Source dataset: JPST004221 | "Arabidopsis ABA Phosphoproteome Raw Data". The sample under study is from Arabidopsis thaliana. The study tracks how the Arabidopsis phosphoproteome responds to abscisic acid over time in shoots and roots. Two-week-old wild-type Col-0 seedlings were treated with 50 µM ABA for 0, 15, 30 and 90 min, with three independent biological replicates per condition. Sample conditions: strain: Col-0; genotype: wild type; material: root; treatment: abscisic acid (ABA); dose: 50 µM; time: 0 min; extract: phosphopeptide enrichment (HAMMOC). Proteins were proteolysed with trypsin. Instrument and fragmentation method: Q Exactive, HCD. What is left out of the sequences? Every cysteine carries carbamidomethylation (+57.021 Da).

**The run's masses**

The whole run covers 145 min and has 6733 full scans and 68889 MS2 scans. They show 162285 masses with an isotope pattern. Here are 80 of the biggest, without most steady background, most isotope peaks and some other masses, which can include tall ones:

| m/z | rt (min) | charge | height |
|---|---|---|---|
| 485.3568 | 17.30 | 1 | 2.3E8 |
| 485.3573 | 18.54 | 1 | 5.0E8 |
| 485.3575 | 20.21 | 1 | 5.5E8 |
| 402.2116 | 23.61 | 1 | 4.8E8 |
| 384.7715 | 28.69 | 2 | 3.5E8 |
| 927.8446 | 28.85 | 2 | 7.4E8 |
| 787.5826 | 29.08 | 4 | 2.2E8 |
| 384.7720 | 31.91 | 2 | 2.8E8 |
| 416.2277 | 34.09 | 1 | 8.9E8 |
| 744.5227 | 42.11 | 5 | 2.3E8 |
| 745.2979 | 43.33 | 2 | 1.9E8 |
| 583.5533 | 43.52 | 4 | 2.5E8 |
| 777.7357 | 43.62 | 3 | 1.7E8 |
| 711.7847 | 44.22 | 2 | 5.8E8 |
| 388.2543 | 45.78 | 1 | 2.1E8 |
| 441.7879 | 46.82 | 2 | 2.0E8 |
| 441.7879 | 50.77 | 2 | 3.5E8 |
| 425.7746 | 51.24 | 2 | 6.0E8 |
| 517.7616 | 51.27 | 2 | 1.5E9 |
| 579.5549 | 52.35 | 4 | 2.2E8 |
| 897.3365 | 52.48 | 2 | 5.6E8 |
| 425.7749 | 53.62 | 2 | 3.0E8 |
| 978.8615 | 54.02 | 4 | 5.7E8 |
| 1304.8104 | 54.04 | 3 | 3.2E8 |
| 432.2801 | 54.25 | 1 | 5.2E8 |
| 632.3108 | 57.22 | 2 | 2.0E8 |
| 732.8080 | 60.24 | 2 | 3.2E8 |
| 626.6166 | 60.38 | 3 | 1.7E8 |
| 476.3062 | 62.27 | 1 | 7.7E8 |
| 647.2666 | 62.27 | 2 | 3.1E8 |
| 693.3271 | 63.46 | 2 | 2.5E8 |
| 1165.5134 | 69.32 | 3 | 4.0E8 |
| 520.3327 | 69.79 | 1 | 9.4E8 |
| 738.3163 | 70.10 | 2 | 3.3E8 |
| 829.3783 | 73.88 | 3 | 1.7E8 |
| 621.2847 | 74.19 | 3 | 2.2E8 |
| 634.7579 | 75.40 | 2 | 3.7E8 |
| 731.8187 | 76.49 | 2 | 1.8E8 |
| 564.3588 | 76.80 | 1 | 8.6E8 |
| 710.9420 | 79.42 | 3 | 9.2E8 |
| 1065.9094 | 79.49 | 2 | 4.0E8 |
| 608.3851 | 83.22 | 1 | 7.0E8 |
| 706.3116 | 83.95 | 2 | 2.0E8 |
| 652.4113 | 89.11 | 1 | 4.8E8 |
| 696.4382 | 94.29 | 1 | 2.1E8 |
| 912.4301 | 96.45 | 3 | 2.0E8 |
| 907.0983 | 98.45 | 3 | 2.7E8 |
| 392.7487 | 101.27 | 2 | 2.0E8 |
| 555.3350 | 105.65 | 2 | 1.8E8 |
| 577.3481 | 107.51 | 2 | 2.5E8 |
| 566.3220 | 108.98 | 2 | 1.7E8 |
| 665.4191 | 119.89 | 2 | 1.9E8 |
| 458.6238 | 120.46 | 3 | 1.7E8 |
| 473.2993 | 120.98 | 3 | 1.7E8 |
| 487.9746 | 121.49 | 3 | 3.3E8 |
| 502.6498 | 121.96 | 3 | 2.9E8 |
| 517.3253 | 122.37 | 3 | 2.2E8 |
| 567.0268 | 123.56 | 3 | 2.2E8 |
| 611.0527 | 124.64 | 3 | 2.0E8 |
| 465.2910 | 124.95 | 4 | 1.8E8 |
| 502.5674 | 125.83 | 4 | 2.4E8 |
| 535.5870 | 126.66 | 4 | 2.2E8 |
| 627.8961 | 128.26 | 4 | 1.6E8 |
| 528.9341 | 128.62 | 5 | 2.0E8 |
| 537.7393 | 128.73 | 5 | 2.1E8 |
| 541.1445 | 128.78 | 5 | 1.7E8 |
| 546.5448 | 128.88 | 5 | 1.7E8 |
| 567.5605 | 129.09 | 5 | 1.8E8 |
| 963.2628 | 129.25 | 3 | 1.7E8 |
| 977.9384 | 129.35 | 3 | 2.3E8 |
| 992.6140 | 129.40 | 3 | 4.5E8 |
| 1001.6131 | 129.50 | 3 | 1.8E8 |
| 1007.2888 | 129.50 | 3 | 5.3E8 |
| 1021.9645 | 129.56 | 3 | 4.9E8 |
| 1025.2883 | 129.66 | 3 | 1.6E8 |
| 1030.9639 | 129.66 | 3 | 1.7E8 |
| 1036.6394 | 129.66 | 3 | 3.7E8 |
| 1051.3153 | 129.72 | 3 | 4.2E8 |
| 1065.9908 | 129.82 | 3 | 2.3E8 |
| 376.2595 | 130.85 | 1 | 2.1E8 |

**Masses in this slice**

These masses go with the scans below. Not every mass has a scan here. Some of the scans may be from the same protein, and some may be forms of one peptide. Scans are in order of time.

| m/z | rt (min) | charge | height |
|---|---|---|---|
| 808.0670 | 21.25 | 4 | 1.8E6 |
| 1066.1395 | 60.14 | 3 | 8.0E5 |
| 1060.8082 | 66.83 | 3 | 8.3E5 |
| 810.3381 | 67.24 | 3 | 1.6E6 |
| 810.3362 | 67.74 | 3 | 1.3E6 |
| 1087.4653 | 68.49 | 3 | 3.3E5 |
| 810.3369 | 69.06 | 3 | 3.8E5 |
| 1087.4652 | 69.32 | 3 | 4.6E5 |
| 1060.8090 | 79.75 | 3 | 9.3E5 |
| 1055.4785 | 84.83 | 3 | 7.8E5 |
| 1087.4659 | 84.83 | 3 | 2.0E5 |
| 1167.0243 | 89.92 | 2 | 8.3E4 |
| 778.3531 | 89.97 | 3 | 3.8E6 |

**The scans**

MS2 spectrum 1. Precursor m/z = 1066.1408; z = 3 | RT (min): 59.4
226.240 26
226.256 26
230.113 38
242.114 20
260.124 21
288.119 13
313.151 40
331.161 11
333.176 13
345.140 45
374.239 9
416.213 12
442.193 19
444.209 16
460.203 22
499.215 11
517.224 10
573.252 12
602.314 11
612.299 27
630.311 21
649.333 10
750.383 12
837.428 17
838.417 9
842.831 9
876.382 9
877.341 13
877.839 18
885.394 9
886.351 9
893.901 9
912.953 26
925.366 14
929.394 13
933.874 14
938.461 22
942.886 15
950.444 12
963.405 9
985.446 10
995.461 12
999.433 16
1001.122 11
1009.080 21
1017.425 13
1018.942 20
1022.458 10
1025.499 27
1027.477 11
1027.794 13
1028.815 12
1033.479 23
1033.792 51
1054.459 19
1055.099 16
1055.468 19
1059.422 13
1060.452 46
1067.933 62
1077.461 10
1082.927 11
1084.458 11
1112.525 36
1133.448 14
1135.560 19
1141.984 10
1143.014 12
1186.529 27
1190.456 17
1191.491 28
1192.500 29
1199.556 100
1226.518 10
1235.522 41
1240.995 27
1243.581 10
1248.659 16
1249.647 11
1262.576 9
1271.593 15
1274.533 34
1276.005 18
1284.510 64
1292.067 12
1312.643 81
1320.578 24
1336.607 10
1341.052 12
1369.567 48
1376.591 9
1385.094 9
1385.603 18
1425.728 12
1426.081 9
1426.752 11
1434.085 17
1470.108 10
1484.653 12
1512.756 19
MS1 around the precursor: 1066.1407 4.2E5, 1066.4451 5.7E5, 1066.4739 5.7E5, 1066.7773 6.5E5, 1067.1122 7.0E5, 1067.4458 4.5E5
Marked peaks: 374.239 = y(3), 649.333 = y(5), 750.383 = y(6), 938.461 = y(8), 1025.499 = y(9), 1112.525 = y(10), 1199.556 = y(11), 1312.643 = y(12), 1425.728 = y(13), 1512.756 = y(14), 912.953 = y(17) 2+, 230.113 = b(2), 345.140 = b(3), 444.209 = b(4), 573.252 = b(5), 963.405 = b(8), 1077.461 = b(9), 1191.491 = b(10), 842.831 = b(14) 2+, 886.351 = b(15) 2+, 942.886 = b(16) 2+, 999.433 = b(17) 2+, 1274.533 = b(23) 2+, 1135.560 = y(11)-CH4SO, 877.341 = b(15)-H2O 2+, 877.839 = b(15)-NH3 2+, 893.901 = b(16)-H3PO4 2+, 933.874 = b(16)-H2O 2+, 950.444 = b(17)-H3PO4 2+, 416.213 = a(4), 1033.479 = precursor-H3PO4 3+, 313.151 = PSQ internal, 1192.500 = b(10) isotope
Top hit: TQDVEM[Oxidation]KDNNT[Phospho]PSQSIISSSTSTM[Oxidation]QNLK
Match confidence: very high
Lower-ranked matches: none close

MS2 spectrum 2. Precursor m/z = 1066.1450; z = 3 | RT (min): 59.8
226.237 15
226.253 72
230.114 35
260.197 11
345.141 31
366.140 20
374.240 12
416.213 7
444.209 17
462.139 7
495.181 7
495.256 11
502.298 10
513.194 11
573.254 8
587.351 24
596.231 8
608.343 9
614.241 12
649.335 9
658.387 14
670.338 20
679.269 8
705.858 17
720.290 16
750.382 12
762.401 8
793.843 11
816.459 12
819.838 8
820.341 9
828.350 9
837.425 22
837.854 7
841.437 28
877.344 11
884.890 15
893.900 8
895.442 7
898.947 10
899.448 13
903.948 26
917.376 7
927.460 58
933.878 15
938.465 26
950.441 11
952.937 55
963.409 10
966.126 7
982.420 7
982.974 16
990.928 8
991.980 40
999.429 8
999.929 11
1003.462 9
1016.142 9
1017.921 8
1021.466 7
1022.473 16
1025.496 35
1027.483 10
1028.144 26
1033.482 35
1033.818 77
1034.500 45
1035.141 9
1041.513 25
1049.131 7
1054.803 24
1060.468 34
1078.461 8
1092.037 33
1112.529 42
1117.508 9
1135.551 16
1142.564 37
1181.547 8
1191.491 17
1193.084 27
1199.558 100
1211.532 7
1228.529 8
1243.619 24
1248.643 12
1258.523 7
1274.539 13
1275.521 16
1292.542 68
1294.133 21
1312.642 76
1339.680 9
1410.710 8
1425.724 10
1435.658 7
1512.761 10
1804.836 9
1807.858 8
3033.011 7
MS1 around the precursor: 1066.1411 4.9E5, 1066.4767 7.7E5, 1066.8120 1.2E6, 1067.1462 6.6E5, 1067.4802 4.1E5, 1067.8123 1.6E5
Same precursor as scan 1 and at about the same time. A modification may sit on another residue here, which would move the fragments between the two sites. Shared peaks include scan 1's y(6), y(8), y(9), y(10), y(11), y(12), y(13) and y(14).
Marked peaks: 260.197 = y(2), 374.240 = y(3), 502.298 = y(4), 649.335 = y(5), 750.382 = y(6), 938.465 = y(8), 1025.496 = y(9), 1112.529 = y(10), 1199.558 = y(11), 1312.642 = y(12), 1425.724 = y(13), 1512.761 = y(14), 952.937 = y(17) 2+, 1003.462 = y(18) 2+, 1117.508 = y(20) 2+, 230.114 = b(2), 345.141 = b(3), 444.209 = b(4), 573.254 = b(5), 720.290 = b(6), 963.409 = b(8), 1191.491 = b(10), 1292.542 = b(11), 999.429 = b(17) 2+, 1274.539 = b(23) 2+, 1181.547 = y(11)-H2O, 1248.643 = y(12)-CH4SO, 903.948 = y(17)-H3PO4 2+, 1275.521 = b(11)-NH3, 793.843 = b(14)-H3PO4 2+, 877.344 = b(15)-H2O 2+, 893.900 = b(16)-H3PO4 2+, 933.878 = b(16)-H2O 2+, 950.441 = b(17)-H3PO4 2+, 416.213 = a(4), 1033.482 = precursor-H3PO4 3+, 999.929 = b(17) 2+ isotope, 1033.818 = precursor-H3PO4 3+ isotope
Top hit: TQDVEM[Oxidation]KDNNTPS[Phospho]QSIISSSTSTM[Oxidation]QNLK
Match confidence: very high
Lower-ranked matches: none close

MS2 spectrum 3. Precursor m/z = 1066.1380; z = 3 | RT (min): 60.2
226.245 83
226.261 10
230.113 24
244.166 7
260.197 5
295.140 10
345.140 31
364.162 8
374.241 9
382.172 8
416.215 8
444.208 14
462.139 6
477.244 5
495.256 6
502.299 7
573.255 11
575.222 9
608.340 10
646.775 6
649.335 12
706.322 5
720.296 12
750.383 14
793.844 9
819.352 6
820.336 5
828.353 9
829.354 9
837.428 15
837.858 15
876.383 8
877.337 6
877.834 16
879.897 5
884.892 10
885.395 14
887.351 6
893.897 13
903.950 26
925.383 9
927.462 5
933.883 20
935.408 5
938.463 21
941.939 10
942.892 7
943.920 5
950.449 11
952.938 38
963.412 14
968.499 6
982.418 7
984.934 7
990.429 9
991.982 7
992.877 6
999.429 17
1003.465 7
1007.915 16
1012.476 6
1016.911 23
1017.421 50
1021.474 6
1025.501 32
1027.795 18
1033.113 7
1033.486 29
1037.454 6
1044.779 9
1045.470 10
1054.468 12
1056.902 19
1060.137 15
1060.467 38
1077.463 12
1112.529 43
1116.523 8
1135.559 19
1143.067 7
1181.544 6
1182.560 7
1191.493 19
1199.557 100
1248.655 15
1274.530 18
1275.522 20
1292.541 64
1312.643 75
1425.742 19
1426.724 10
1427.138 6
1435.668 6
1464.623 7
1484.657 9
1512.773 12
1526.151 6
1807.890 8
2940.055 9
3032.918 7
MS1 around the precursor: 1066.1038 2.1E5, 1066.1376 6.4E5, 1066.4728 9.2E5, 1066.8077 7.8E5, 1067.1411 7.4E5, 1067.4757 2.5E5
The same precursor as scan 1. A modification may sit on another residue here, which would move the fragments between the two sites. Recurring here: scan 1's y(6), y(8), y(9), y(10), y(11), y(12), y(13) and y(14).
Marked peaks: 260.197 = y(2), 374.241 = y(3), 502.299 = y(4), 649.335 = y(5), 750.383 = y(6), 837.428 = y(7), 938.463 = y(8), 1025.501 = y(9), 1112.529 = y(10), 1199.557 = y(11), 1312.643 = y(12), 1425.742 = y(13), 1512.773 = y(14), 952.938 = y(17) 2+, 1003.465 = y(18) 2+, 230.113 = b(2), 345.140 = b(3), 444.208 = b(4), 573.255 = b(5), 720.296 = b(6), 963.412 = b(8), 1077.463 = b(9), 1191.493 = b(10), 1292.541 = b(11), 646.775 = b(11) 2+, 942.892 = b(16) 2+, 999.429 = b(17) 2+, 1274.530 = b(23) 2+, 1135.559 = y(11)-CH4SO, 1181.544 = y(11)-H2O, 903.950 = y(17)-H3PO4 2+, 943.920 = y(17)-H2O 2+, 1275.522 = b(11)-NH3, 793.844 = b(14)-H3PO4 2+, 877.337 = b(15)-H2O 2+, 877.834 = b(15)-NH3 2+, 893.897 = b(16)-H3PO4 2+, 933.883 = b(16)-H2O 2+, 950.449 = b(17)-H3PO4 2+, 990.429 = b(17)-H2O 2+, 416.215 = a(4), 1033.486 = precursor-H3PO4 3+, 1060.137 = precursor-H2O 3+, 706.322 = PS[Phospho]QSII internal, 1060.467 = precursor-H2O 3+ isotope
Top hit: TQDVEM[Oxidation]KDNNTPS[Phospho]QSIISSSTSTM[Oxidation]QNLK
Match confidence: very high
Lower-ranked matches: none close

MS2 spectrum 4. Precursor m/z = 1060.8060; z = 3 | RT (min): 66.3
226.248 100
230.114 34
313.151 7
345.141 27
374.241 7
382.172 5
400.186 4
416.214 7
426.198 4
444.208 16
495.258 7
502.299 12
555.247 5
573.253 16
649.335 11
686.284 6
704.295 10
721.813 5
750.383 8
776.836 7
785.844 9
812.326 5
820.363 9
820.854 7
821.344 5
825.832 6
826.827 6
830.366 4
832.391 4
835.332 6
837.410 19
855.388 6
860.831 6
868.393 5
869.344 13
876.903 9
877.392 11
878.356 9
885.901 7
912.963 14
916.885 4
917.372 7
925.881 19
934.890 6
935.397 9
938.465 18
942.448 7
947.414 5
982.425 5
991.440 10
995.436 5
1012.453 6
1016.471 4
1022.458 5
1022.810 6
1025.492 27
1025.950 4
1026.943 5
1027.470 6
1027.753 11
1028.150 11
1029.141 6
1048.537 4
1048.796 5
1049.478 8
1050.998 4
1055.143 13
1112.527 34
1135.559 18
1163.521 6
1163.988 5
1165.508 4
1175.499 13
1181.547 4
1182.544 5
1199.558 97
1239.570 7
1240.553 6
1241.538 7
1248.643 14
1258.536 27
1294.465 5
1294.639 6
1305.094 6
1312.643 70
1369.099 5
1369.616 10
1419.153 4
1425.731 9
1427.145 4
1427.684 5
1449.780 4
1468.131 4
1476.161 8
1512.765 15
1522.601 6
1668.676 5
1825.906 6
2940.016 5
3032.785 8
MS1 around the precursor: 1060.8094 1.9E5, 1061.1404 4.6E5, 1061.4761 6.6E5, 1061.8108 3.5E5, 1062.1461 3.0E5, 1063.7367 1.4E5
Compared with scan 3, the neutral mass is about 16.00 Da lighter. The peaks in common include that scan's y(7), y(8), y(9), y(10), y(11), y(12), y(13) and y(14). Moved by the same mass, divided by the ion's charge: that scan's b(6) to 704.295, b(8) to 947.414, b(10) to 1175.499, b(16) 2+ to 934.890, b(17) 2+ to 991.440.
Marked peaks: 374.241 = y(3), 502.299 = y(4), 649.335 = y(5), 750.383 = y(6), 837.410 = y(7), 938.465 = y(8), 1025.492 = y(9), 1112.527 = y(10), 1199.558 = y(11), 1312.643 = y(12), 1425.731 = y(13), 1512.765 = y(14), 912.963 = y(17) 2+, 1369.099 = y(24) 2+, 1476.161 = y(26) 2+, 230.114 = b(2), 345.141 = b(3), 444.208 = b(4), 573.253 = b(5), 704.295 = b(6), 832.391 = b(7), 947.414 = b(8), 1175.499 = b(10), 1668.676 = b(14), 878.356 = b(15) 2+, 934.890 = b(16) 2+, 991.440 = b(17) 2+, 1135.559 = y(11)-CH4SO, 1181.547 = y(11)-H2O, 1182.544 = y(11)-NH3, 1248.643 = y(12)-CH4SO, 1294.639 = y(12)-H2O, 426.198 = b(4)-H2O, 555.247 = b(5)-H2O, 686.284 = b(6)-H2O, 1258.536 = b(11)-H3PO4, 1522.601 = b(13)-H2O, 721.813 = b(13)-H3PO4 2+, 785.844 = b(14)-H3PO4 2+, 825.832 = b(14)-H2O 2+, 869.344 = b(15)-H2O 2+, 885.901 = b(16)-H3PO4 2+, 925.881 = b(16)-H2O 2+, 942.448 = b(17)-H3PO4 2+, 982.425 = b(17)-H2O 2+, 1025.950 = b(18)-H2O 2+, 1163.988 = b(21)-NH3 2+, 416.214 = a(4), 1028.150 = precursor-H3PO4 3+, 1055.143 = precursor-NH3 3+, 313.151 = PSQ internal, 400.186 = PSQS internal, 935.397 = b(16) 2+ isotope
Top hit: TQDVEMKDNNT[Phospho]PSQSIISSSTSTM[Oxidation]QNLK
Match confidence: very high
Lower-ranked matches: none close

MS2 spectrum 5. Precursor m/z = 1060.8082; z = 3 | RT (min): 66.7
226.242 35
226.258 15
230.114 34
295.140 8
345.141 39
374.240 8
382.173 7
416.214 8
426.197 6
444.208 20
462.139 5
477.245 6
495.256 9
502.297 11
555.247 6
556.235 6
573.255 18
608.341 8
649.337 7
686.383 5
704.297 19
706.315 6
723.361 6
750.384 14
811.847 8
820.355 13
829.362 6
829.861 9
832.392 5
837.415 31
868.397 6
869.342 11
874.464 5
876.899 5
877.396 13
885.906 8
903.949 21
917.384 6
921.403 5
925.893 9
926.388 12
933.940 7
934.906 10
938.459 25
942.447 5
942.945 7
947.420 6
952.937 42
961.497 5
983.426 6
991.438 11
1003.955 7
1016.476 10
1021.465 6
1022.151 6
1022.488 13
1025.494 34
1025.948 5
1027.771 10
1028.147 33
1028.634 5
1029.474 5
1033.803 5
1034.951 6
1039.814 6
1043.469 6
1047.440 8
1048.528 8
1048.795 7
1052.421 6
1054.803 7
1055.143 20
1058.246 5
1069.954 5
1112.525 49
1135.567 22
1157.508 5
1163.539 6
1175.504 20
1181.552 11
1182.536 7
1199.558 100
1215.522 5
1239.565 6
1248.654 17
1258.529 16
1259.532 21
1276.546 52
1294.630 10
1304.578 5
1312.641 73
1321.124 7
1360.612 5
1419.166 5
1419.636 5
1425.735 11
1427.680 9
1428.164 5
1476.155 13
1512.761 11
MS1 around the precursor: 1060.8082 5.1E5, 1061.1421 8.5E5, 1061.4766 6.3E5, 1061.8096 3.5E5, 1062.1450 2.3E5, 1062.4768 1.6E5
The same precursor as scan 4 and at about the same time. A modification may sit on another residue here, which would move the fragments between the two sites. Recurring here: scan 4's y(8), y(9), y(10), y(11), y(12), y(13), y(14) and y(26) 2+.
Marked peaks: 374.240 = y(3), 502.297 = y(4), 649.337 = y(5), 750.384 = y(6), 837.415 = y(7), 938.459 = y(8), 1025.494 = y(9), 1112.525 = y(10), 1199.558 = y(11), 1312.641 = y(12), 1425.735 = y(13), 1512.761 = y(14), 952.937 = y(17) 2+, 1304.578 = y(23) 2+, 1476.155 = y(26) 2+, 230.114 = b(2), 345.141 = b(3), 444.208 = b(4), 573.255 = b(5), 704.297 = b(6), 832.392 = b(7), 947.420 = b(8), 1175.504 = b(10), 1276.546 = b(11), 991.438 = b(17) 2+, 1034.951 = b(18) 2+, 686.383 = y(6)-CH4SO, 874.464 = y(8)-CH4SO, 961.497 = y(9)-CH4SO, 1048.528 = y(10)-CH4SO, 1135.567 = y(11)-CH4SO, 1181.552 = y(11)-H2O, 1182.536 = y(11)-NH3, 1294.630 = y(12)-H2O, 903.949 = y(17)-H3PO4 2+, 1360.612 = y(24)-NH3 2+, 426.197 = b(4)-H2O, 555.247 = b(5)-H2O, 1258.529 = b(11)-H2O, 1259.532 = b(11)-NH3, 829.362 = b(15)-H3PO4 2+, 869.342 = b(15)-H2O 2+, 885.906 = b(16)-H3PO4 2+, 925.893 = b(16)-H2O 2+, 926.388 = b(16)-NH3 2+, 942.447 = b(17)-H3PO4 2+, 1025.948 = b(18)-H2O 2+, 1029.474 = b(19)-H3PO4 2+, 1069.954 = b(19)-NH3 2+, 416.214 = a(4), 1028.147 = precursor-H3PO4 3+, 1054.803 = precursor-H2O 3+, 1055.143 = precursor-NH3 3+, 706.315 = PS[Phospho]QSII internal, 829.861 = b(15)-H3PO4 2+ isotope, 942.945 = b(17)-H3PO4 2+ isotope
Top hit: TQDVEMKDNNTPS[Phospho]QSIISSSTSTM[Oxidation]QNLK
Match confidence: high
Lower-ranked matches: TQDVEMKDNNTPSQS[Phospho]IISSSTSTM[Oxidation]QNLK (very low)

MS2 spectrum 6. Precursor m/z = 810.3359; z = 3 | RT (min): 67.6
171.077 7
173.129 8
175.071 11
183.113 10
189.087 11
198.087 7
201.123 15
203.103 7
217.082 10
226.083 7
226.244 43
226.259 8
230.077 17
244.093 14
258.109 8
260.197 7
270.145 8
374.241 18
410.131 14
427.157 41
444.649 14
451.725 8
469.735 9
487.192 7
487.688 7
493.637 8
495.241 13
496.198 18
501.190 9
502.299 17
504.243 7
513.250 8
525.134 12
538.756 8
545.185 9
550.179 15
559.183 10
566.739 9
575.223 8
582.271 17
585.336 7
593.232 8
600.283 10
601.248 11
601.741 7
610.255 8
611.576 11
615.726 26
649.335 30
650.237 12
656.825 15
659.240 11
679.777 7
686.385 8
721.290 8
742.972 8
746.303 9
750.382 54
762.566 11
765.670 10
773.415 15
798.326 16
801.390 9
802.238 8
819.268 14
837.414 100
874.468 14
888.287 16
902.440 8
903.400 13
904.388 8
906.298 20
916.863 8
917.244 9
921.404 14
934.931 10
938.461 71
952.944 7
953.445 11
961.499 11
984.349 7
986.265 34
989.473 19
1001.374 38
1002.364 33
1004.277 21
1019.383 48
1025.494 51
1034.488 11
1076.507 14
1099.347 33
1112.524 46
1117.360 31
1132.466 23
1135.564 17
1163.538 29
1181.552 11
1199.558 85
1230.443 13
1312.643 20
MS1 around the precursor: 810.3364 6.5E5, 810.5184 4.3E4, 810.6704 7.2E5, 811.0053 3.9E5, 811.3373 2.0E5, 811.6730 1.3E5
Compared with scan 4, this peptide measures about 751.41 Da lighter. Recurring here: scan 4's y(5), y(6), y(7), y(8), y(9), y(10), y(11) and y(12).
Marked peaks: 260.197 = y(2), 374.241 = y(3), 502.299 = y(4), 649.335 = y(5), 750.382 = y(6), 837.414 = y(7), 938.461 = y(8), 469.735 = y(8) 2+, 1025.494 = y(9), 513.250 = y(9) 2+, 1112.524 = y(10), 1199.558 = y(11), 600.283 = y(11) 2+, 1312.643 = y(12), 656.825 = y(12) 2+, 952.944 = y(17) 2+, 230.077 = b(2), 525.134 = b(4), 917.244 = b(7), 1004.277 = b(8), 1117.360 = b(9), 1230.443 = b(10), 585.336 = y(5)-CH4SO, 686.385 = y(6)-CH4SO, 773.415 = y(7)-CH4SO, 874.468 = y(8)-CH4SO, 961.499 = y(9)-CH4SO, 504.243 = y(9)-H2O 2+, 1135.564 = y(11)-CH4SO, 1181.552 = y(11)-H2O, 427.157 = b(4)-H3PO4, 819.268 = b(7)-H3PO4, 906.298 = b(8)-H3PO4, 986.265 = b(8)-H2O, 1019.383 = b(9)-H3PO4, 1099.347 = b(9)-H2O, 1132.466 = b(10)-H3PO4, 171.077 = ST-H2O internal, 173.129 = SI-CO internal, 175.071 = SS internal, 183.113 = SI-H2O internal, 189.087 = ST internal, 201.123 = SI internal, 593.232 = PS[Phospho]QSI internal, 953.445 = y(17) 2+ isotope
Top hit: DNNT[Phospho]PS[Phospho]QSIISSSTSTM[Oxidation]QNLK
Match confidence: very high
Lower-ranked matches: none close

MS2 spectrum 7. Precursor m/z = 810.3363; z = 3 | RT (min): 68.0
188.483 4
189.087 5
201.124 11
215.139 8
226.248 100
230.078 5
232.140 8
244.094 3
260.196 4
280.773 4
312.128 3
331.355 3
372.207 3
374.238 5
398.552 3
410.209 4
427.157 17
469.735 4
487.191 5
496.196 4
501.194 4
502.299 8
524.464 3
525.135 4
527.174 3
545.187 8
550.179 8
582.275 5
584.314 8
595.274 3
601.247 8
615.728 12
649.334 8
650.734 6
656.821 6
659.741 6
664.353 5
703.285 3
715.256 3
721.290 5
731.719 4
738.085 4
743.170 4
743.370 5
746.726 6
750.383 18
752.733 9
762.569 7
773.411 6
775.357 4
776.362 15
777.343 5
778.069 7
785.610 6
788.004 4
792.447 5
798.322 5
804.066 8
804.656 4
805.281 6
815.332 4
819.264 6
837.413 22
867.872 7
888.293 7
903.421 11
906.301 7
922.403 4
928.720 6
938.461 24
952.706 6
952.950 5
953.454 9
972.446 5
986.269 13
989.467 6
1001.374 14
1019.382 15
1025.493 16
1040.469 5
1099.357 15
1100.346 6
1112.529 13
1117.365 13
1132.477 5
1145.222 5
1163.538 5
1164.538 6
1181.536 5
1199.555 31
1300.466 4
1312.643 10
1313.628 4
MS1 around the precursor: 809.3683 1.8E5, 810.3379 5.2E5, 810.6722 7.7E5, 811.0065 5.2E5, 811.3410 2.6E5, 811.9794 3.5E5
Same precursor as scan 6 and at about the same time. The peaks in common include that scan's y(7), y(8), y(8) 2+, y(9), y(10), y(11), y(12) and y(12) 2+.
Marked peaks: 260.196 = y(2), 374.238 = y(3), 502.299 = y(4), 649.334 = y(5), 750.383 = y(6), 837.413 = y(7), 938.461 = y(8), 469.735 = y(8) 2+, 1025.493 = y(9), 1112.529 = y(10), 1199.555 = y(11), 1312.643 = y(12), 656.821 = y(12) 2+, 230.078 = b(2), 525.135 = b(4), 1117.365 = b(9), 773.411 = y(7)-CH4SO, 410.209 = y(7)-H2O 2+, 1181.536 = y(11)-H2O, 427.157 = b(4)-H3PO4, 819.264 = b(7)-H3PO4, 906.301 = b(8)-H3PO4, 986.269 = b(8)-H2O, 1019.382 = b(9)-H3PO4, 1099.357 = b(9)-H2O, 1100.346 = b(9)-NH3, 1132.477 = b(10)-H3PO4, 804.656 = precursor-NH3 3+
Top hit: DNNT[Phospho]PS[Phospho]QSIISSSTSTM[Oxidation]QNLK
Match confidence: very high
Lower-ranked matches: none close

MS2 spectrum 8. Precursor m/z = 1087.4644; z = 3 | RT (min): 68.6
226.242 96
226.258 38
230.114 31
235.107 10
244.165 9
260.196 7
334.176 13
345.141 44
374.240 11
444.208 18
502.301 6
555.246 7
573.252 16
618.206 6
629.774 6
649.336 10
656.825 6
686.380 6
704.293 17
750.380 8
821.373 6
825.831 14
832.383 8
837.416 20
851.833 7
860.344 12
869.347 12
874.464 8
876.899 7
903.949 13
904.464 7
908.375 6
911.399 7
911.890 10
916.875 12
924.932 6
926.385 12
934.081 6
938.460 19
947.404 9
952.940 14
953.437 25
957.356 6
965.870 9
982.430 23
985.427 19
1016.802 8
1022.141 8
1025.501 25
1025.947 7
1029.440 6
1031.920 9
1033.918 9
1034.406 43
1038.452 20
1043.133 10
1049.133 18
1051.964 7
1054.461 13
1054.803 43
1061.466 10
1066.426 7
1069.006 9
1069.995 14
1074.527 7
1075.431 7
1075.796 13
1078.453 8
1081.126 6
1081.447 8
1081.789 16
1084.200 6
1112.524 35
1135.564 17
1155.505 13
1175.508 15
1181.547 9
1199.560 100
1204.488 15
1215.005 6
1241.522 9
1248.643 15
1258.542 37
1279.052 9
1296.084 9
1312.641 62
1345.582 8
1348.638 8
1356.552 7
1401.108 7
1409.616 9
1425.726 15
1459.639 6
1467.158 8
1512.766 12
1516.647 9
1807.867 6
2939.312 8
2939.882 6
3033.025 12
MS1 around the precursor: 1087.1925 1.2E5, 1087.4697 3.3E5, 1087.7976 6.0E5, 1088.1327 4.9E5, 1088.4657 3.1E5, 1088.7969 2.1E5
Relative to scan 2, this peptide measures about 63.96 Da heavier. The peaks in common include scan 2's y(8), y(9), y(10), y(11), y(12), y(13), y(14) and y(17) 2+.
Marked peaks: 260.196 = y(2), 374.240 = y(3), 502.301 = y(4), 649.336 = y(5), 750.380 = y(6), 837.416 = y(7), 938.460 = y(8), 1025.501 = y(9), 1112.524 = y(10), 1199.560 = y(11), 1312.641 = y(12), 656.825 = y(12) 2+, 1425.726 = y(13), 1512.766 = y(14), 952.940 = y(17) 2+, 1215.005 = y(21) 2+, 1279.052 = y(22) 2+, 230.114 = b(2), 345.141 = b(3), 444.208 = b(4), 573.252 = b(5), 704.293 = b(6), 832.383 = b(7), 947.404 = b(8), 1061.466 = b(9), 1175.508 = b(10), 686.380 = y(6)-CH4SO, 874.464 = y(8)-CH4SO, 1135.564 = y(11)-CH4SO, 1181.547 = y(11)-H2O, 1248.643 = y(12)-CH4SO, 903.949 = y(17)-H3PO4 2+, 1467.158 = y(26)-H3PO4 2+, 555.246 = b(5)-H2O, 1258.542 = b(11)-H3PO4, 629.774 = b(11)-H3PO4 2+, 825.831 = b(14)-H3PO4 2+, 869.347 = b(15)-H3PO4 2+, 965.870 = b(16)-H2O 2+, 982.430 = b(17)-H3PO4 2+, 1025.947 = b(18)-H3PO4 2+, 1066.426 = b(18)-NH3 2+, 1054.803 = precursor-H3PO4 3+, 1081.447 = precursor-H2O 3+, 1081.789 = precursor-NH3 3+, 953.437 = y(17) 2+ isotope
Top hit: TQDVEMKDNNT[Phospho]PS[Phospho]QSIISSSTSTM[Oxidation]QNLK
Match confidence: very high
Lower-ranked matches: none close

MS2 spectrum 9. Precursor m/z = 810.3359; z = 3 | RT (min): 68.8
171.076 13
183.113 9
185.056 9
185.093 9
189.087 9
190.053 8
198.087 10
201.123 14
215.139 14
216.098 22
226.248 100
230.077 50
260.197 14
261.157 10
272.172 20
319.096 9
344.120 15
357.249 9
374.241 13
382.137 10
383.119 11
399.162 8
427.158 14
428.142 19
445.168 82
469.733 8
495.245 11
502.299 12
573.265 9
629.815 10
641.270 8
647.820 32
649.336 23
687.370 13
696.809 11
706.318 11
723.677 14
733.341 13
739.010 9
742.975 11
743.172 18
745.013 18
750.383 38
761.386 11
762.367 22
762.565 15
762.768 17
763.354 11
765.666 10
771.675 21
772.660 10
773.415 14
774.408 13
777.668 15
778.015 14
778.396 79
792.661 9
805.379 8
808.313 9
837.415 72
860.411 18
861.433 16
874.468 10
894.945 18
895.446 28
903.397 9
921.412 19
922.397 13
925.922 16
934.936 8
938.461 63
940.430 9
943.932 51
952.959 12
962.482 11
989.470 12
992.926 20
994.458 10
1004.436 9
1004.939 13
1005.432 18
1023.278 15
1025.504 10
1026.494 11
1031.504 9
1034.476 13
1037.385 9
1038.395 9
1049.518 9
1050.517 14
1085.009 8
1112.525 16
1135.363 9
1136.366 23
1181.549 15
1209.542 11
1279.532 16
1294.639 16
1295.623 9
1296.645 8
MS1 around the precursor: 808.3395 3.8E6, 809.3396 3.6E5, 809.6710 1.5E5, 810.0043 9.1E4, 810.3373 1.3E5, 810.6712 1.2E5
Same precursor as scan 6. A modification may sit on another residue here, which would move the fragments between the two sites. The peaks in common include that scan's y(4), y(5), y(6), y(7), y(8), y(8) 2+, y(9) and y(10).
Marked peaks: 260.197 = y(2), 374.241 = y(3), 502.299 = y(4), 649.336 = y(5), 750.383 = y(6), 837.415 = y(7), 938.461 = y(8), 469.733 = y(8) 2+, 1025.504 = y(9), 1112.525 = y(10), 1279.532 = y(11), 696.809 = y(12) 2+, 992.926 = y(17) 2+, 230.077 = b(2), 344.120 = b(3), 445.168 = b(4), 1037.385 = b(9), 773.415 = y(7)-CH4SO, 874.468 = y(8)-CH4SO, 1181.549 = y(11)-H3PO4, 1294.639 = y(12)-H3PO4, 647.820 = y(12)-H3PO4 2+, 943.932 = y(17)-H3PO4 2+, 994.458 = y(18)-H3PO4 2+, 427.158 = b(4)-H2O, 428.142 = b(4)-NH3, 706.318 = PSQS[Phospho]II internal, 1038.395 = b(9) isotope
Top hit: DNNTPSQS[Phospho]IIS[Phospho]SSTSTM[Oxidation]QNLK
Match confidence: moderate
Lower-ranked matches: DNNTPS[Phospho]QSIIS[Phospho]SSTSTM[Oxidation]QNLK (very low)

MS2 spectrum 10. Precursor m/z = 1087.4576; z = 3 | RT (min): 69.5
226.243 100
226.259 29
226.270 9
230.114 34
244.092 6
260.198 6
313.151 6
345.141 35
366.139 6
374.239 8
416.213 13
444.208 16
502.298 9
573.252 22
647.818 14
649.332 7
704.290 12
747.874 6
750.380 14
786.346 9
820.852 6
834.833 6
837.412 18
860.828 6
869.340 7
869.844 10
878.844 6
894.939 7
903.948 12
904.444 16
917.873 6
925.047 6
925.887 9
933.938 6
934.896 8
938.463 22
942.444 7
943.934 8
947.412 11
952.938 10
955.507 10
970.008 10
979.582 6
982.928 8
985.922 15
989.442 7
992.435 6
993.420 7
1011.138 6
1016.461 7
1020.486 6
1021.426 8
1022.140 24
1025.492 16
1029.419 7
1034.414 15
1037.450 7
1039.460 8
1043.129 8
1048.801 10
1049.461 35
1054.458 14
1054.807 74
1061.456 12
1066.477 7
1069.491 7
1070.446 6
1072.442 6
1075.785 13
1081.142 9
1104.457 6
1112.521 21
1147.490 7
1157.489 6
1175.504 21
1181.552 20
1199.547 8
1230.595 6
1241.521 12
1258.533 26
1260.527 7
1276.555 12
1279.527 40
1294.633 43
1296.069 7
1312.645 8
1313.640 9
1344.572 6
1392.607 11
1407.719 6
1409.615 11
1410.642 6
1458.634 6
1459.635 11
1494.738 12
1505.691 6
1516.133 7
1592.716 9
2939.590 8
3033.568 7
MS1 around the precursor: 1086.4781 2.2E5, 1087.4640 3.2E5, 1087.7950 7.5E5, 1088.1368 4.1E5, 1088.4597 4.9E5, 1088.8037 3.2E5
Same precursor as scan 8. A modification may sit on another residue here, which would move the fragments between the two sites. Recurring here: scan 8's y(4), y(5), y(6), y(7), y(8), y(9), y(10) and y(17) 2+.
Marked peaks: 260.198 = y(2), 374.239 = y(3), 502.298 = y(4), 649.332 = y(5), 750.380 = y(6), 837.412 = y(7), 938.463 = y(8), 1025.492 = y(9), 1112.521 = y(10), 1279.527 = y(11), 1392.607 = y(12), 1505.691 = y(13), 1592.716 = y(14), 952.938 = y(17) 2+, 1157.489 = y(20) 2+, 1344.572 = y(23) 2+, 1458.634 = y(25) 2+, 1516.133 = y(26) 2+, 230.114 = b(2), 345.141 = b(3), 444.208 = b(4), 573.252 = b(5), 704.290 = b(6), 947.412 = b(8), 1061.456 = b(9), 1175.504 = b(10), 834.833 = b(14) 2+, 934.896 = b(16) 2+, 1181.552 = y(11)-H3PO4, 1294.633 = y(12)-H3PO4, 647.818 = y(12)-H3PO4 2+, 1407.719 = y(13)-H3PO4, 1494.738 = y(14)-H3PO4, 747.874 = y(14)-H3PO4 2+, 903.948 = y(17)-H3PO4 2+, 943.934 = y(17)-H2O 2+, 1258.533 = b(11)-H3PO4, 869.340 = b(15)-H2O 2+, 869.844 = b(15)-NH3 2+, 925.887 = b(16)-H2O 2+, 942.444 = b(17)-H3PO4 2+, 982.928 = b(17)-NH3 2+, 416.213 = a(4), 1054.807 = precursor-H3PO4 3+, 244.092 = QD internal, 313.151 = PSQ internal, 904.444 = y(17)-H3PO4 2+ isotope
Top hit: TQDVEMKDNNT[Phospho]PSQSIIS[Phospho]SSTSTM[Oxidation]QNLK
Match confidence: low
Lower-ranked matches: TQDVEMKDNNTPS[Phospho]QSIIS[Phospho]SSTSTM[Oxidation]QNLK (very low)

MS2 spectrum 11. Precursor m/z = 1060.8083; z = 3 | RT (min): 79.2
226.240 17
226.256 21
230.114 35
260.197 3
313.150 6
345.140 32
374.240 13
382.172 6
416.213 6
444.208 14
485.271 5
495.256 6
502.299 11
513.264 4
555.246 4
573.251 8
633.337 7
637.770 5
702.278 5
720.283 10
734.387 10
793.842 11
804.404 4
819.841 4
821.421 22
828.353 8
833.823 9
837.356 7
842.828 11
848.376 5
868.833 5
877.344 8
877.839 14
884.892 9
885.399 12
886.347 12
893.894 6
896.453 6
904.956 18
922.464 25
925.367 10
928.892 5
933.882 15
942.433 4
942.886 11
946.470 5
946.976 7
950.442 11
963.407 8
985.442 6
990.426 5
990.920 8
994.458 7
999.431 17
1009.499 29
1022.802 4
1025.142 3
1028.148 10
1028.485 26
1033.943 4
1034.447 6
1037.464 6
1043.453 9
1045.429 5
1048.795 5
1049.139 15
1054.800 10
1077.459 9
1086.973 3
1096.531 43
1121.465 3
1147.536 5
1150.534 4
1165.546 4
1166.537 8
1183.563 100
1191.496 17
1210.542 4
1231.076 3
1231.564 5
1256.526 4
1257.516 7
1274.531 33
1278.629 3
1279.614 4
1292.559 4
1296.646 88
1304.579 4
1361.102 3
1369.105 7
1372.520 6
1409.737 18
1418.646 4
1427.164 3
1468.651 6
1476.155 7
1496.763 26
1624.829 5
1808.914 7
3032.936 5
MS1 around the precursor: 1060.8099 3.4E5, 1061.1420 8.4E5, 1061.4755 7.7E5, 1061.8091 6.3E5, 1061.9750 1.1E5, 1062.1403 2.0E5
Same precursor as scan 5, but 13 min later. A modification may sit on another residue here, which would move the fragments between the two sites. Recurring here: scan 5's b(2), b(3), b(4), b(5), y(3), y(4), y(23) 2+ and y(26) 2+.
Marked peaks: 260.197 = y(2), 374.240 = y(3), 502.299 = y(4), 633.337 = y(5), 734.387 = y(6), 821.421 = y(7), 922.464 = y(8), 1009.499 = y(9), 1096.531 = y(10), 1183.563 = y(11), 1296.646 = y(12), 1409.737 = y(13), 1496.763 = y(14), 1624.829 = y(15), 1808.914 = y(17), 904.956 = y(17) 2+, 1231.076 = y(22) 2+, 1304.579 = y(23) 2+, 1369.105 = y(24) 2+, 1418.646 = y(25) 2+, 1476.155 = y(26) 2+, 230.114 = b(2), 345.140 = b(3), 444.208 = b(4), 573.251 = b(5), 720.283 = b(6), 848.376 = b(7), 963.407 = b(8), 1077.459 = b(9), 1191.496 = b(10), 1372.520 = b(11), 842.828 = b(14) 2+, 886.347 = b(15) 2+, 942.886 = b(16) 2+, 999.431 = b(17) 2+, 1274.531 = b(23) 2+, 485.271 = y(4)-NH3, 1165.546 = y(11)-H2O, 1166.537 = y(11)-NH3, 1278.629 = y(12)-H2O, 1279.614 = y(12)-NH3, 896.453 = y(17)-NH3 2+, 946.470 = y(18)-H3PO4 2+, 1427.164 = y(26)-H3PO4 2+, 555.246 = b(5)-H2O, 702.278 = b(6)-H2O, 637.770 = b(11)-H3PO4 2+, 793.842 = b(14)-H3PO4 2+, 833.823 = b(14)-H2O 2+, 837.356 = b(15)-H3PO4 2+, 877.344 = b(15)-H2O 2+, 877.839 = b(15)-NH3 2+, 893.894 = b(16)-H3PO4 2+, 933.882 = b(16)-H2O 2+, 950.442 = b(17)-H3PO4 2+, 990.426 = b(17)-H2O 2+, 990.920 = b(17)-NH3 2+, 1033.943 = b(18)-H2O 2+, 1037.464 = b(19)-H3PO4 2+, 1121.465 = b(20)-NH3 2+, 1468.651 = b(27)-H3PO4 2+, 416.213 = a(4), 1028.148 = precursor-H3PO4 3+, 1054.800 = precursor-H2O 3+, 313.150 = PSQ internal, 513.264 = PSQSI internal, 946.976 = y(18)-H3PO4 2+ isotope, 1028.485 = precursor-H3PO4 3+ isotope, 1034.447 = b(18)-H2O 2+ isotope
Top hit: TQDVEM[Oxidation]KDNNT[Phospho]PSQSIISSSTSTMQNLK
Match confidence: very high
Lower-ranked matches: none close

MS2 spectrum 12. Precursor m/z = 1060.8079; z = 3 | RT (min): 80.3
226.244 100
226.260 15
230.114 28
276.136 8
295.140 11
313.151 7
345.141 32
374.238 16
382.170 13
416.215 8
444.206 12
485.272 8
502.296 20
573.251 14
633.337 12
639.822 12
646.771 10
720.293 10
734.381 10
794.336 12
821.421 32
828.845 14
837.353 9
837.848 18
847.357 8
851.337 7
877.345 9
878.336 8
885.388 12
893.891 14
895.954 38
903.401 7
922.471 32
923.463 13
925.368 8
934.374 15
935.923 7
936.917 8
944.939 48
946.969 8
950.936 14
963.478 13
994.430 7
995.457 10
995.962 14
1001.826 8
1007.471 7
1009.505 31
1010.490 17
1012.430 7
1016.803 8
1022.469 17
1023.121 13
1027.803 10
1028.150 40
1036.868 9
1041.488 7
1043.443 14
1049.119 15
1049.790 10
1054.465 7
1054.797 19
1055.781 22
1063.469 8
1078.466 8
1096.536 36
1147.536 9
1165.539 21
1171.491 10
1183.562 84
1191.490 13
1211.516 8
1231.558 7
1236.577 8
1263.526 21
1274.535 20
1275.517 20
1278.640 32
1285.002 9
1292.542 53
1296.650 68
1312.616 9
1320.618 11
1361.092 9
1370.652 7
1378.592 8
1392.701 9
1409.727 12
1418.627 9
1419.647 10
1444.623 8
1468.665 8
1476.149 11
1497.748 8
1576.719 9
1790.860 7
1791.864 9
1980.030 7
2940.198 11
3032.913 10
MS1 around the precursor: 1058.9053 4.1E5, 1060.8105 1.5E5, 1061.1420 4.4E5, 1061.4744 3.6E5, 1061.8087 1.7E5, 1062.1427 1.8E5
Same precursor as scan 5, but 14 min later. A modification may sit on another residue here, which would move the fragments between the two sites. The peaks in common include scan 5's b(2), b(3), b(4), b(5), y(3), y(4) and y(26) 2+.
Marked peaks: 374.238 = y(3), 502.296 = y(4), 633.337 = y(5), 734.381 = y(6), 821.421 = y(7), 922.471 = y(8), 1009.505 = y(9), 1096.536 = y(10), 1183.562 = y(11), 1296.650 = y(12), 1409.727 = y(13), 1576.719 = y(14), 944.939 = y(17) 2+, 995.457 = y(18) 2+, 1418.627 = y(25) 2+, 1476.149 = y(26) 2+, 230.114 = b(2), 345.141 = b(3), 444.206 = b(4), 573.251 = b(5), 720.293 = b(6), 1191.490 = b(10), 1292.542 = b(11), 646.771 = b(11) 2+, 1274.535 = b(23) 2+, 485.272 = y(4)-NH3, 1165.539 = y(11)-H2O, 1278.640 = y(12)-H2O, 639.822 = y(12)-H2O 2+, 1392.701 = y(13)-NH3, 1790.860 = y(17)-H3PO4, 895.954 = y(17)-H3PO4 2+, 935.923 = y(17)-H2O 2+, 1275.517 = b(11)-NH3, 794.336 = b(14)-NH3 2+, 837.353 = b(15)-H3PO4 2+, 877.345 = b(15)-H2O 2+, 893.891 = b(16)-H3PO4 2+, 934.374 = b(16)-NH3 2+, 1171.491 = b(21)-H2O 2+, 1468.665 = b(27)-H3PO4 2+, 416.215 = a(4), 1028.150 = precursor-H3PO4 3+, 1054.797 = precursor-H2O 3+, 276.136 = M[Oxidation]K internal, 295.140 = NTP-H2O internal, 313.151 = NTP internal, 995.962 = y(18) 2+ isotope, 1791.864 = y(17)-H3PO4 isotope
Top hit: TQDVEM[Oxidation]KDNNTPSQS[Phospho]IISSSTSTMQNLK
Match confidence: low
Lower-ranked matches: TQDVEM[Oxidation]KDNNTPS[Phospho]QSIISSSTSTMQNLK (low)

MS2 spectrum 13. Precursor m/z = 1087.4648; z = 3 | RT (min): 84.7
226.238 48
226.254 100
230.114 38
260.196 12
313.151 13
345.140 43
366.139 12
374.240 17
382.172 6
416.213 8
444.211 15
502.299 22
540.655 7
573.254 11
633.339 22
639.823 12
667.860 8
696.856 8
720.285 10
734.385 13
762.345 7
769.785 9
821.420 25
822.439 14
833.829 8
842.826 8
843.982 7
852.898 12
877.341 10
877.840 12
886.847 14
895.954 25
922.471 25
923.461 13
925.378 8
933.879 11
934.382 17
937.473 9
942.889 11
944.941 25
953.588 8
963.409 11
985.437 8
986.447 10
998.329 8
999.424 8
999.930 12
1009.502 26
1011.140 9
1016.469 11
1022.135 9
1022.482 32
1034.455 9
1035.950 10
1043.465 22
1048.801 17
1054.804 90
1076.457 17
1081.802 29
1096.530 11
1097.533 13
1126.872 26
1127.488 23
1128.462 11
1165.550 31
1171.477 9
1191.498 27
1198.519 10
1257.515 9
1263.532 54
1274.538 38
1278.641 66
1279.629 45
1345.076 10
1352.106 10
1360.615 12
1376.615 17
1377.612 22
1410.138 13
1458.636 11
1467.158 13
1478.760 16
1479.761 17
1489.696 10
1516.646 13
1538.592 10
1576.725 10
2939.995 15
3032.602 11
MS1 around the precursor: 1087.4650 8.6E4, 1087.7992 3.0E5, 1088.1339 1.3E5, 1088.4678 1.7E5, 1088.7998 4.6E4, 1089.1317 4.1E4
The same precursor as scan 8, but 16 min later. A modification may sit on another residue here, which would move the fragments between the two sites. Shared peaks include that scan's b(2), b(3), b(4), b(5), y(2), y(3) and y(4).
Marked peaks: 260.196 = y(2), 374.240 = y(3), 502.299 = y(4), 633.339 = y(5), 734.385 = y(6), 821.420 = y(7), 922.471 = y(8), 1009.502 = y(9), 1096.530 = y(10), 1263.532 = y(11), 1376.615 = y(12), 1489.696 = y(13), 1576.725 = y(14), 852.898 = y(15) 2+, 944.941 = y(17) 2+, 1458.636 = y(25) 2+, 230.114 = b(2), 345.140 = b(3), 444.211 = b(4), 573.254 = b(5), 720.285 = b(6), 963.409 = b(8), 1191.498 = b(10), 842.826 = b(14) 2+, 942.889 = b(16) 2+, 999.424 = b(17) 2+, 1165.550 = y(11)-H3PO4, 1278.641 = y(12)-H3PO4, 639.823 = y(12)-H3PO4 2+, 1478.760 = y(14)-H3PO4, 895.954 = y(17)-H3PO4 2+, 1467.158 = y(26)-H3PO4 2+, 1274.538 = b(11)-H3PO4, 1538.592 = b(13)-H2O, 833.829 = b(14)-H2O 2+, 877.341 = b(15)-H2O 2+, 877.840 = b(15)-NH3 2+, 933.879 = b(16)-H2O 2+, 934.382 = b(16)-NH3 2+, 416.213 = a(4), 1054.804 = precursor-H3PO4 3+, 313.151 = PSQ internal, 999.930 = b(17) 2+ isotope, 1097.533 = y(10) isotope, 1377.612 = y(12) isotope, 1479.761 = y(14)-H3PO4 isotope
Top hit: TQDVEM[Oxidation]KDNNT[Phospho]PSQSIIS[Phospho]SSTSTMQNLK
Match confidence: high
Lower-ranked matches: none close

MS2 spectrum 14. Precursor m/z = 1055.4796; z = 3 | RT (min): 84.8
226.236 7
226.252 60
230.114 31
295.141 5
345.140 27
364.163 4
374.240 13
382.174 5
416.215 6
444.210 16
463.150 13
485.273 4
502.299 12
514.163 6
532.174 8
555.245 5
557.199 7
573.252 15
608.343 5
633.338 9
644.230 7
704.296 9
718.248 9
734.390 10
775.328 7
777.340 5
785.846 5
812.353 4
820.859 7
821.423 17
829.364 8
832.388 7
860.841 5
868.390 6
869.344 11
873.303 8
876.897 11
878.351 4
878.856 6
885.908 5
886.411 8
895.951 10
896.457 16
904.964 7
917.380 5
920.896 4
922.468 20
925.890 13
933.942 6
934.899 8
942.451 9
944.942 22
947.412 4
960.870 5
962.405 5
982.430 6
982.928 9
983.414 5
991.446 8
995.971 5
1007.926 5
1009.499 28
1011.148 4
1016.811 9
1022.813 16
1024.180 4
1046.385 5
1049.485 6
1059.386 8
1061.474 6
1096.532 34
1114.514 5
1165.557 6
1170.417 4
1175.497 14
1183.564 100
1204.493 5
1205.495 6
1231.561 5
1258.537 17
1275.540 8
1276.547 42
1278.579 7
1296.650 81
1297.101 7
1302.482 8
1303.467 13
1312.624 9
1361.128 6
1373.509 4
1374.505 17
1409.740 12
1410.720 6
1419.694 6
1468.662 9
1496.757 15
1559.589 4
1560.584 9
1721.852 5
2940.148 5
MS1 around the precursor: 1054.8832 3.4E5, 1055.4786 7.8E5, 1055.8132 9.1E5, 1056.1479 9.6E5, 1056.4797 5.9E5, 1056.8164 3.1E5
Compared with scan 4, this peptide measures about 15.98 Da lighter. Shared peaks include that scan's b(7), b(8), b(10), b(15) 2+, b(16) 2+, b(17) 2+, y(3) and y(4). Moved by the same mass: that scan's y(6) to 734.390, y(7) to 821.423, y(8) to 922.468, y(9) to 1009.499, y(10) to 1096.532.
Marked peaks: 374.240 = y(3), 502.299 = y(4), 633.338 = y(5), 734.390 = y(6), 821.423 = y(7), 922.468 = y(8), 1009.499 = y(9), 1096.532 = y(10), 1183.564 = y(11), 1296.650 = y(12), 1409.740 = y(13), 1496.757 = y(14), 944.942 = y(17) 2+, 1361.128 = y(24) 2+, 230.114 = b(2), 345.140 = b(3), 444.210 = b(4), 573.252 = b(5), 704.296 = b(6), 832.388 = b(7), 947.412 = b(8), 1061.474 = b(9), 1175.497 = b(10), 1276.547 = b(11), 878.351 = b(15) 2+, 934.899 = b(16) 2+, 991.446 = b(17) 2+, 485.273 = y(4)-NH3, 1165.557 = y(11)-H2O, 895.951 = y(17)-H3PO4 2+, 555.245 = b(5)-H2O, 1258.537 = b(11)-H2O, 785.846 = b(14)-H3PO4 2+, 829.364 = b(15)-H3PO4 2+, 869.344 = b(15)-H2O 2+, 885.908 = b(16)-H3PO4 2+, 925.890 = b(16)-H2O 2+, 942.451 = b(17)-H3PO4 2+, 982.430 = b(17)-H2O 2+, 982.928 = b(17)-NH3 2+, 416.215 = a(4), 1022.813 = precursor-H3PO4 3+, 1049.485 = precursor-H2O 3+, 878.856 = b(15) 2+ isotope, 886.411 = b(16)-H3PO4 2+ isotope, 896.457 = y(17)-H3PO4 2+ isotope
Top hit: TQDVEMKDNNTPS[Phospho]QSIISSSTSTMQNLK
Match confidence: very high
Lower-ranked matches: none close

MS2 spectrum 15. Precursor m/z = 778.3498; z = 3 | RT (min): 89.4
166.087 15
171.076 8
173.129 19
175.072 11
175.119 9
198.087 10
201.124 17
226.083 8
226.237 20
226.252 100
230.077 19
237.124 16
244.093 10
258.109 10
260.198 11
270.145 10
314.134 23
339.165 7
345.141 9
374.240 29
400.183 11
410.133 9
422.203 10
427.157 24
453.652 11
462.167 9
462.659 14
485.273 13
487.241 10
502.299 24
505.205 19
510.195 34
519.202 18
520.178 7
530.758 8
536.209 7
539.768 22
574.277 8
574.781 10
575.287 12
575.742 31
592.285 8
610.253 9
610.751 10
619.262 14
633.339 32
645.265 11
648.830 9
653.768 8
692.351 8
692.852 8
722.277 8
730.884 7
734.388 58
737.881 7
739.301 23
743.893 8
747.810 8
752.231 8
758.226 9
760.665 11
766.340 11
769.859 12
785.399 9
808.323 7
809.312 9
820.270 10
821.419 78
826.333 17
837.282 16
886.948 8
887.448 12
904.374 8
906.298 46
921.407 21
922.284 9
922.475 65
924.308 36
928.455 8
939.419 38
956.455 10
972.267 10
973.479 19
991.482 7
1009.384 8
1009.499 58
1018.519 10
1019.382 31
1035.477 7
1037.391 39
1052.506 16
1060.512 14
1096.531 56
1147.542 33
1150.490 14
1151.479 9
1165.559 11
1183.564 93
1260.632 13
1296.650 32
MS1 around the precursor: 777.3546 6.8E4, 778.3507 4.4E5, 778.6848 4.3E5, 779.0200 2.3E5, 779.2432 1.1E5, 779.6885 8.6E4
Compared with scan 6, this peptide measures about 95.96 Da lighter. Shared peaks include that scan's b(2), y(2), y(3) and y(4).
Marked peaks: 260.198 = y(2), 374.240 = y(3), 502.299 = y(4), 633.339 = y(5), 734.388 = y(6), 821.419 = y(7), 922.475 = y(8), 1009.499 = y(9), 1096.531 = y(10), 1183.564 = y(11), 592.285 = y(11) 2+, 1296.650 = y(12), 648.830 = y(12) 2+, 230.077 = b(2), 837.282 = b(7), 924.308 = b(8), 1037.391 = b(9), 485.273 = y(4)-NH3, 991.482 = y(9)-H2O, 539.768 = y(10)-H2O 2+, 1165.559 = y(11)-H2O, 1060.512 = y(20)-H3PO4 2+, 427.157 = b(4)-H3PO4, 739.301 = b(7)-H3PO4, 826.333 = b(8)-H3PO4, 906.298 = b(8)-H2O, 939.419 = b(9)-H3PO4, 1019.382 = b(9)-H2O, 1052.506 = b(10)-H3PO4, 173.129 = SI-CO internal, 175.072 = SS internal, 201.124 = SI internal, 400.183 = PSQS internal
Top hit: DNNT[Phospho]PSQSIISSSTSTMQNLK
Match confidence: high
Lower-ranked matches: DNNTPS[Phospho]QSIISSSTSTMQNLK (very low)

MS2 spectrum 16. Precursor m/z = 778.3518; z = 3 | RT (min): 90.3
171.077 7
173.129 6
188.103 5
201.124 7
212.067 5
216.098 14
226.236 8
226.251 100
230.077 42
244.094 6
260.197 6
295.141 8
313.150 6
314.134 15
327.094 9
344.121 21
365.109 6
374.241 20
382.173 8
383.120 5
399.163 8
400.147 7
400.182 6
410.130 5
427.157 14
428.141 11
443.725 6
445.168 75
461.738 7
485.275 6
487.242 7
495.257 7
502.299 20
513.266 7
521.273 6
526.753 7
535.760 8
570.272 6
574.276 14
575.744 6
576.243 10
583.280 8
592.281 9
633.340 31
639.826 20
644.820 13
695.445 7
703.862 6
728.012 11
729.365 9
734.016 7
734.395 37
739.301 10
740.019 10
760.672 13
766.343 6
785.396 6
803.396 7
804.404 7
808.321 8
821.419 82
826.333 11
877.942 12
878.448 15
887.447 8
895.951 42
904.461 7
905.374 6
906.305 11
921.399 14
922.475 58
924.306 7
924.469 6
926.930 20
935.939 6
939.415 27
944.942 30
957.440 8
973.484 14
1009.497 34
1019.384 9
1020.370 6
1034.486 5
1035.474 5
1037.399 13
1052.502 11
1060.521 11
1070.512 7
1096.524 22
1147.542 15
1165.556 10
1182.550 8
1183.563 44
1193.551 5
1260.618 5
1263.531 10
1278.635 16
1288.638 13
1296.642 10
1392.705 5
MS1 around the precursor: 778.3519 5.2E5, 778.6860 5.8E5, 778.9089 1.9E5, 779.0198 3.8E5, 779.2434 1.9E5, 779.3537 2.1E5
The same precursor as scan 15. A modification may sit on another residue here, which would move the fragments between the two sites. Shared peaks include that scan's y(6), y(7), y(8), y(9), y(10), y(11), y(11) 2+ and y(12).
Marked peaks: 260.197 = y(2), 374.241 = y(3), 502.299 = y(4), 633.340 = y(5), 734.395 = y(6), 821.419 = y(7), 922.475 = y(8), 461.738 = y(8) 2+, 1009.497 = y(9), 1096.524 = y(10), 1183.563 = y(11), 592.281 = y(11) 2+, 1296.642 = y(12), 944.942 = y(17) 2+, 230.077 = b(2), 344.121 = b(3), 445.168 = b(4), 924.306 = b(8), 1037.399 = b(9), 485.275 = y(4)-NH3, 904.461 = y(8)-H2O, 1165.556 = y(11)-H2O, 583.280 = y(11)-H2O 2+, 1278.635 = y(12)-H2O, 639.826 = y(12)-H2O 2+, 1392.705 = y(13)-NH3, 895.951 = y(17)-H3PO4 2+, 935.939 = y(17)-H2O 2+, 1060.521 = y(20)-H3PO4 2+, 212.067 = b(2)-H2O, 327.094 = b(3)-NH3, 427.157 = b(4)-H2O, 428.141 = b(4)-NH3, 739.301 = b(7)-H3PO4, 826.333 = b(8)-H3PO4, 906.305 = b(8)-H2O, 939.415 = b(9)-H3PO4, 1019.384 = b(9)-H2O, 1020.370 = b(9)-NH3, 173.129 = SI-CO internal, 188.103 = NT-CO internal, 201.124 = SI internal, 216.098 = NT internal, 295.141 = NTP-H2O internal, 313.150 = NTP internal
Top hit: DNNTPS[Phospho]QSIISSSTSTMQNLK
Match confidence: high
Lower-ranked matches: DNNTPSQS[Phospho]IISSSTSTMQNLK (very low)

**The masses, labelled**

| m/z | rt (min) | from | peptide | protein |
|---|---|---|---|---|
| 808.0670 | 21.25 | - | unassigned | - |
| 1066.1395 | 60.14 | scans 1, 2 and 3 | TQDVEM[Oxidation]KDNNTPS[Phospho]QSIISSSTSTM[Oxidation]QNLK | RPN3A |
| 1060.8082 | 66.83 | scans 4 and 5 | TQDVEMKDNNT[Phospho]PSQSIISSSTSTM[Oxidation]QNLK | RPN3A |
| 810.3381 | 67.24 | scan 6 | DNNT[Phospho]PS[Phospho]QSIISSSTSTM[Oxidation]QNLK | RPN3A |
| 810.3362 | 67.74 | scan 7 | DNNT[Phospho]PS[Phospho]QSIISSSTSTM[Oxidation]QNLK | RPN3A |
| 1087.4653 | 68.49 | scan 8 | TQDVEMKDNNT[Phospho]PS[Phospho]QSIISSSTSTM[Oxidation]QNLK | RPN3A |
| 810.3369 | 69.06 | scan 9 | DNNTPSQS[Phospho]IIS[Phospho]SSTSTM[Oxidation]QNLK (site uncertain) | RPN3A |
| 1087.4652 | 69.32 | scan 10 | TQDVEMKDNNT[Phospho]PSQSIIS[Phospho]SSTSTM[Oxidation]QNLK (site uncertain) | RPN3A |
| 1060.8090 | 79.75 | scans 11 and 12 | TQDVEM[Oxidation]KDNNT[Phospho]PSQSIISSSTSTMQNLK | RPN3A |
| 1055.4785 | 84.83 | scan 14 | TQDVEMKDNNTPS[Phospho]QSIISSSTSTMQNLK | RPN3A |
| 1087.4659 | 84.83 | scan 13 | TQDVEM[Oxidation]KDNNT[Phospho]PSQSIIS[Phospho]SSTSTMQNLK | RPN3A |
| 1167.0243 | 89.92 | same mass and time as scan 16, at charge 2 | DNNTPS[Phospho]QSIISSSTSTMQNLK (site uncertain) | RPN3A |
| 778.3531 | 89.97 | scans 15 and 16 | DNNT[Phospho]PSQSIISSSTSTMQNLK (site uncertain) | RPN3A |

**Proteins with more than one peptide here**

- Scans 1, 2, 3, 4, 5, 6, 7, 8, 9, 10, 11, 12, 13, 14, 15 and 16: 2 peptides of 26S proteasome non-ATPase regulatory subunit 3 homolog A (RPN3A, Q9LNU4). These scans cover residues 2-29 of its 488 residues.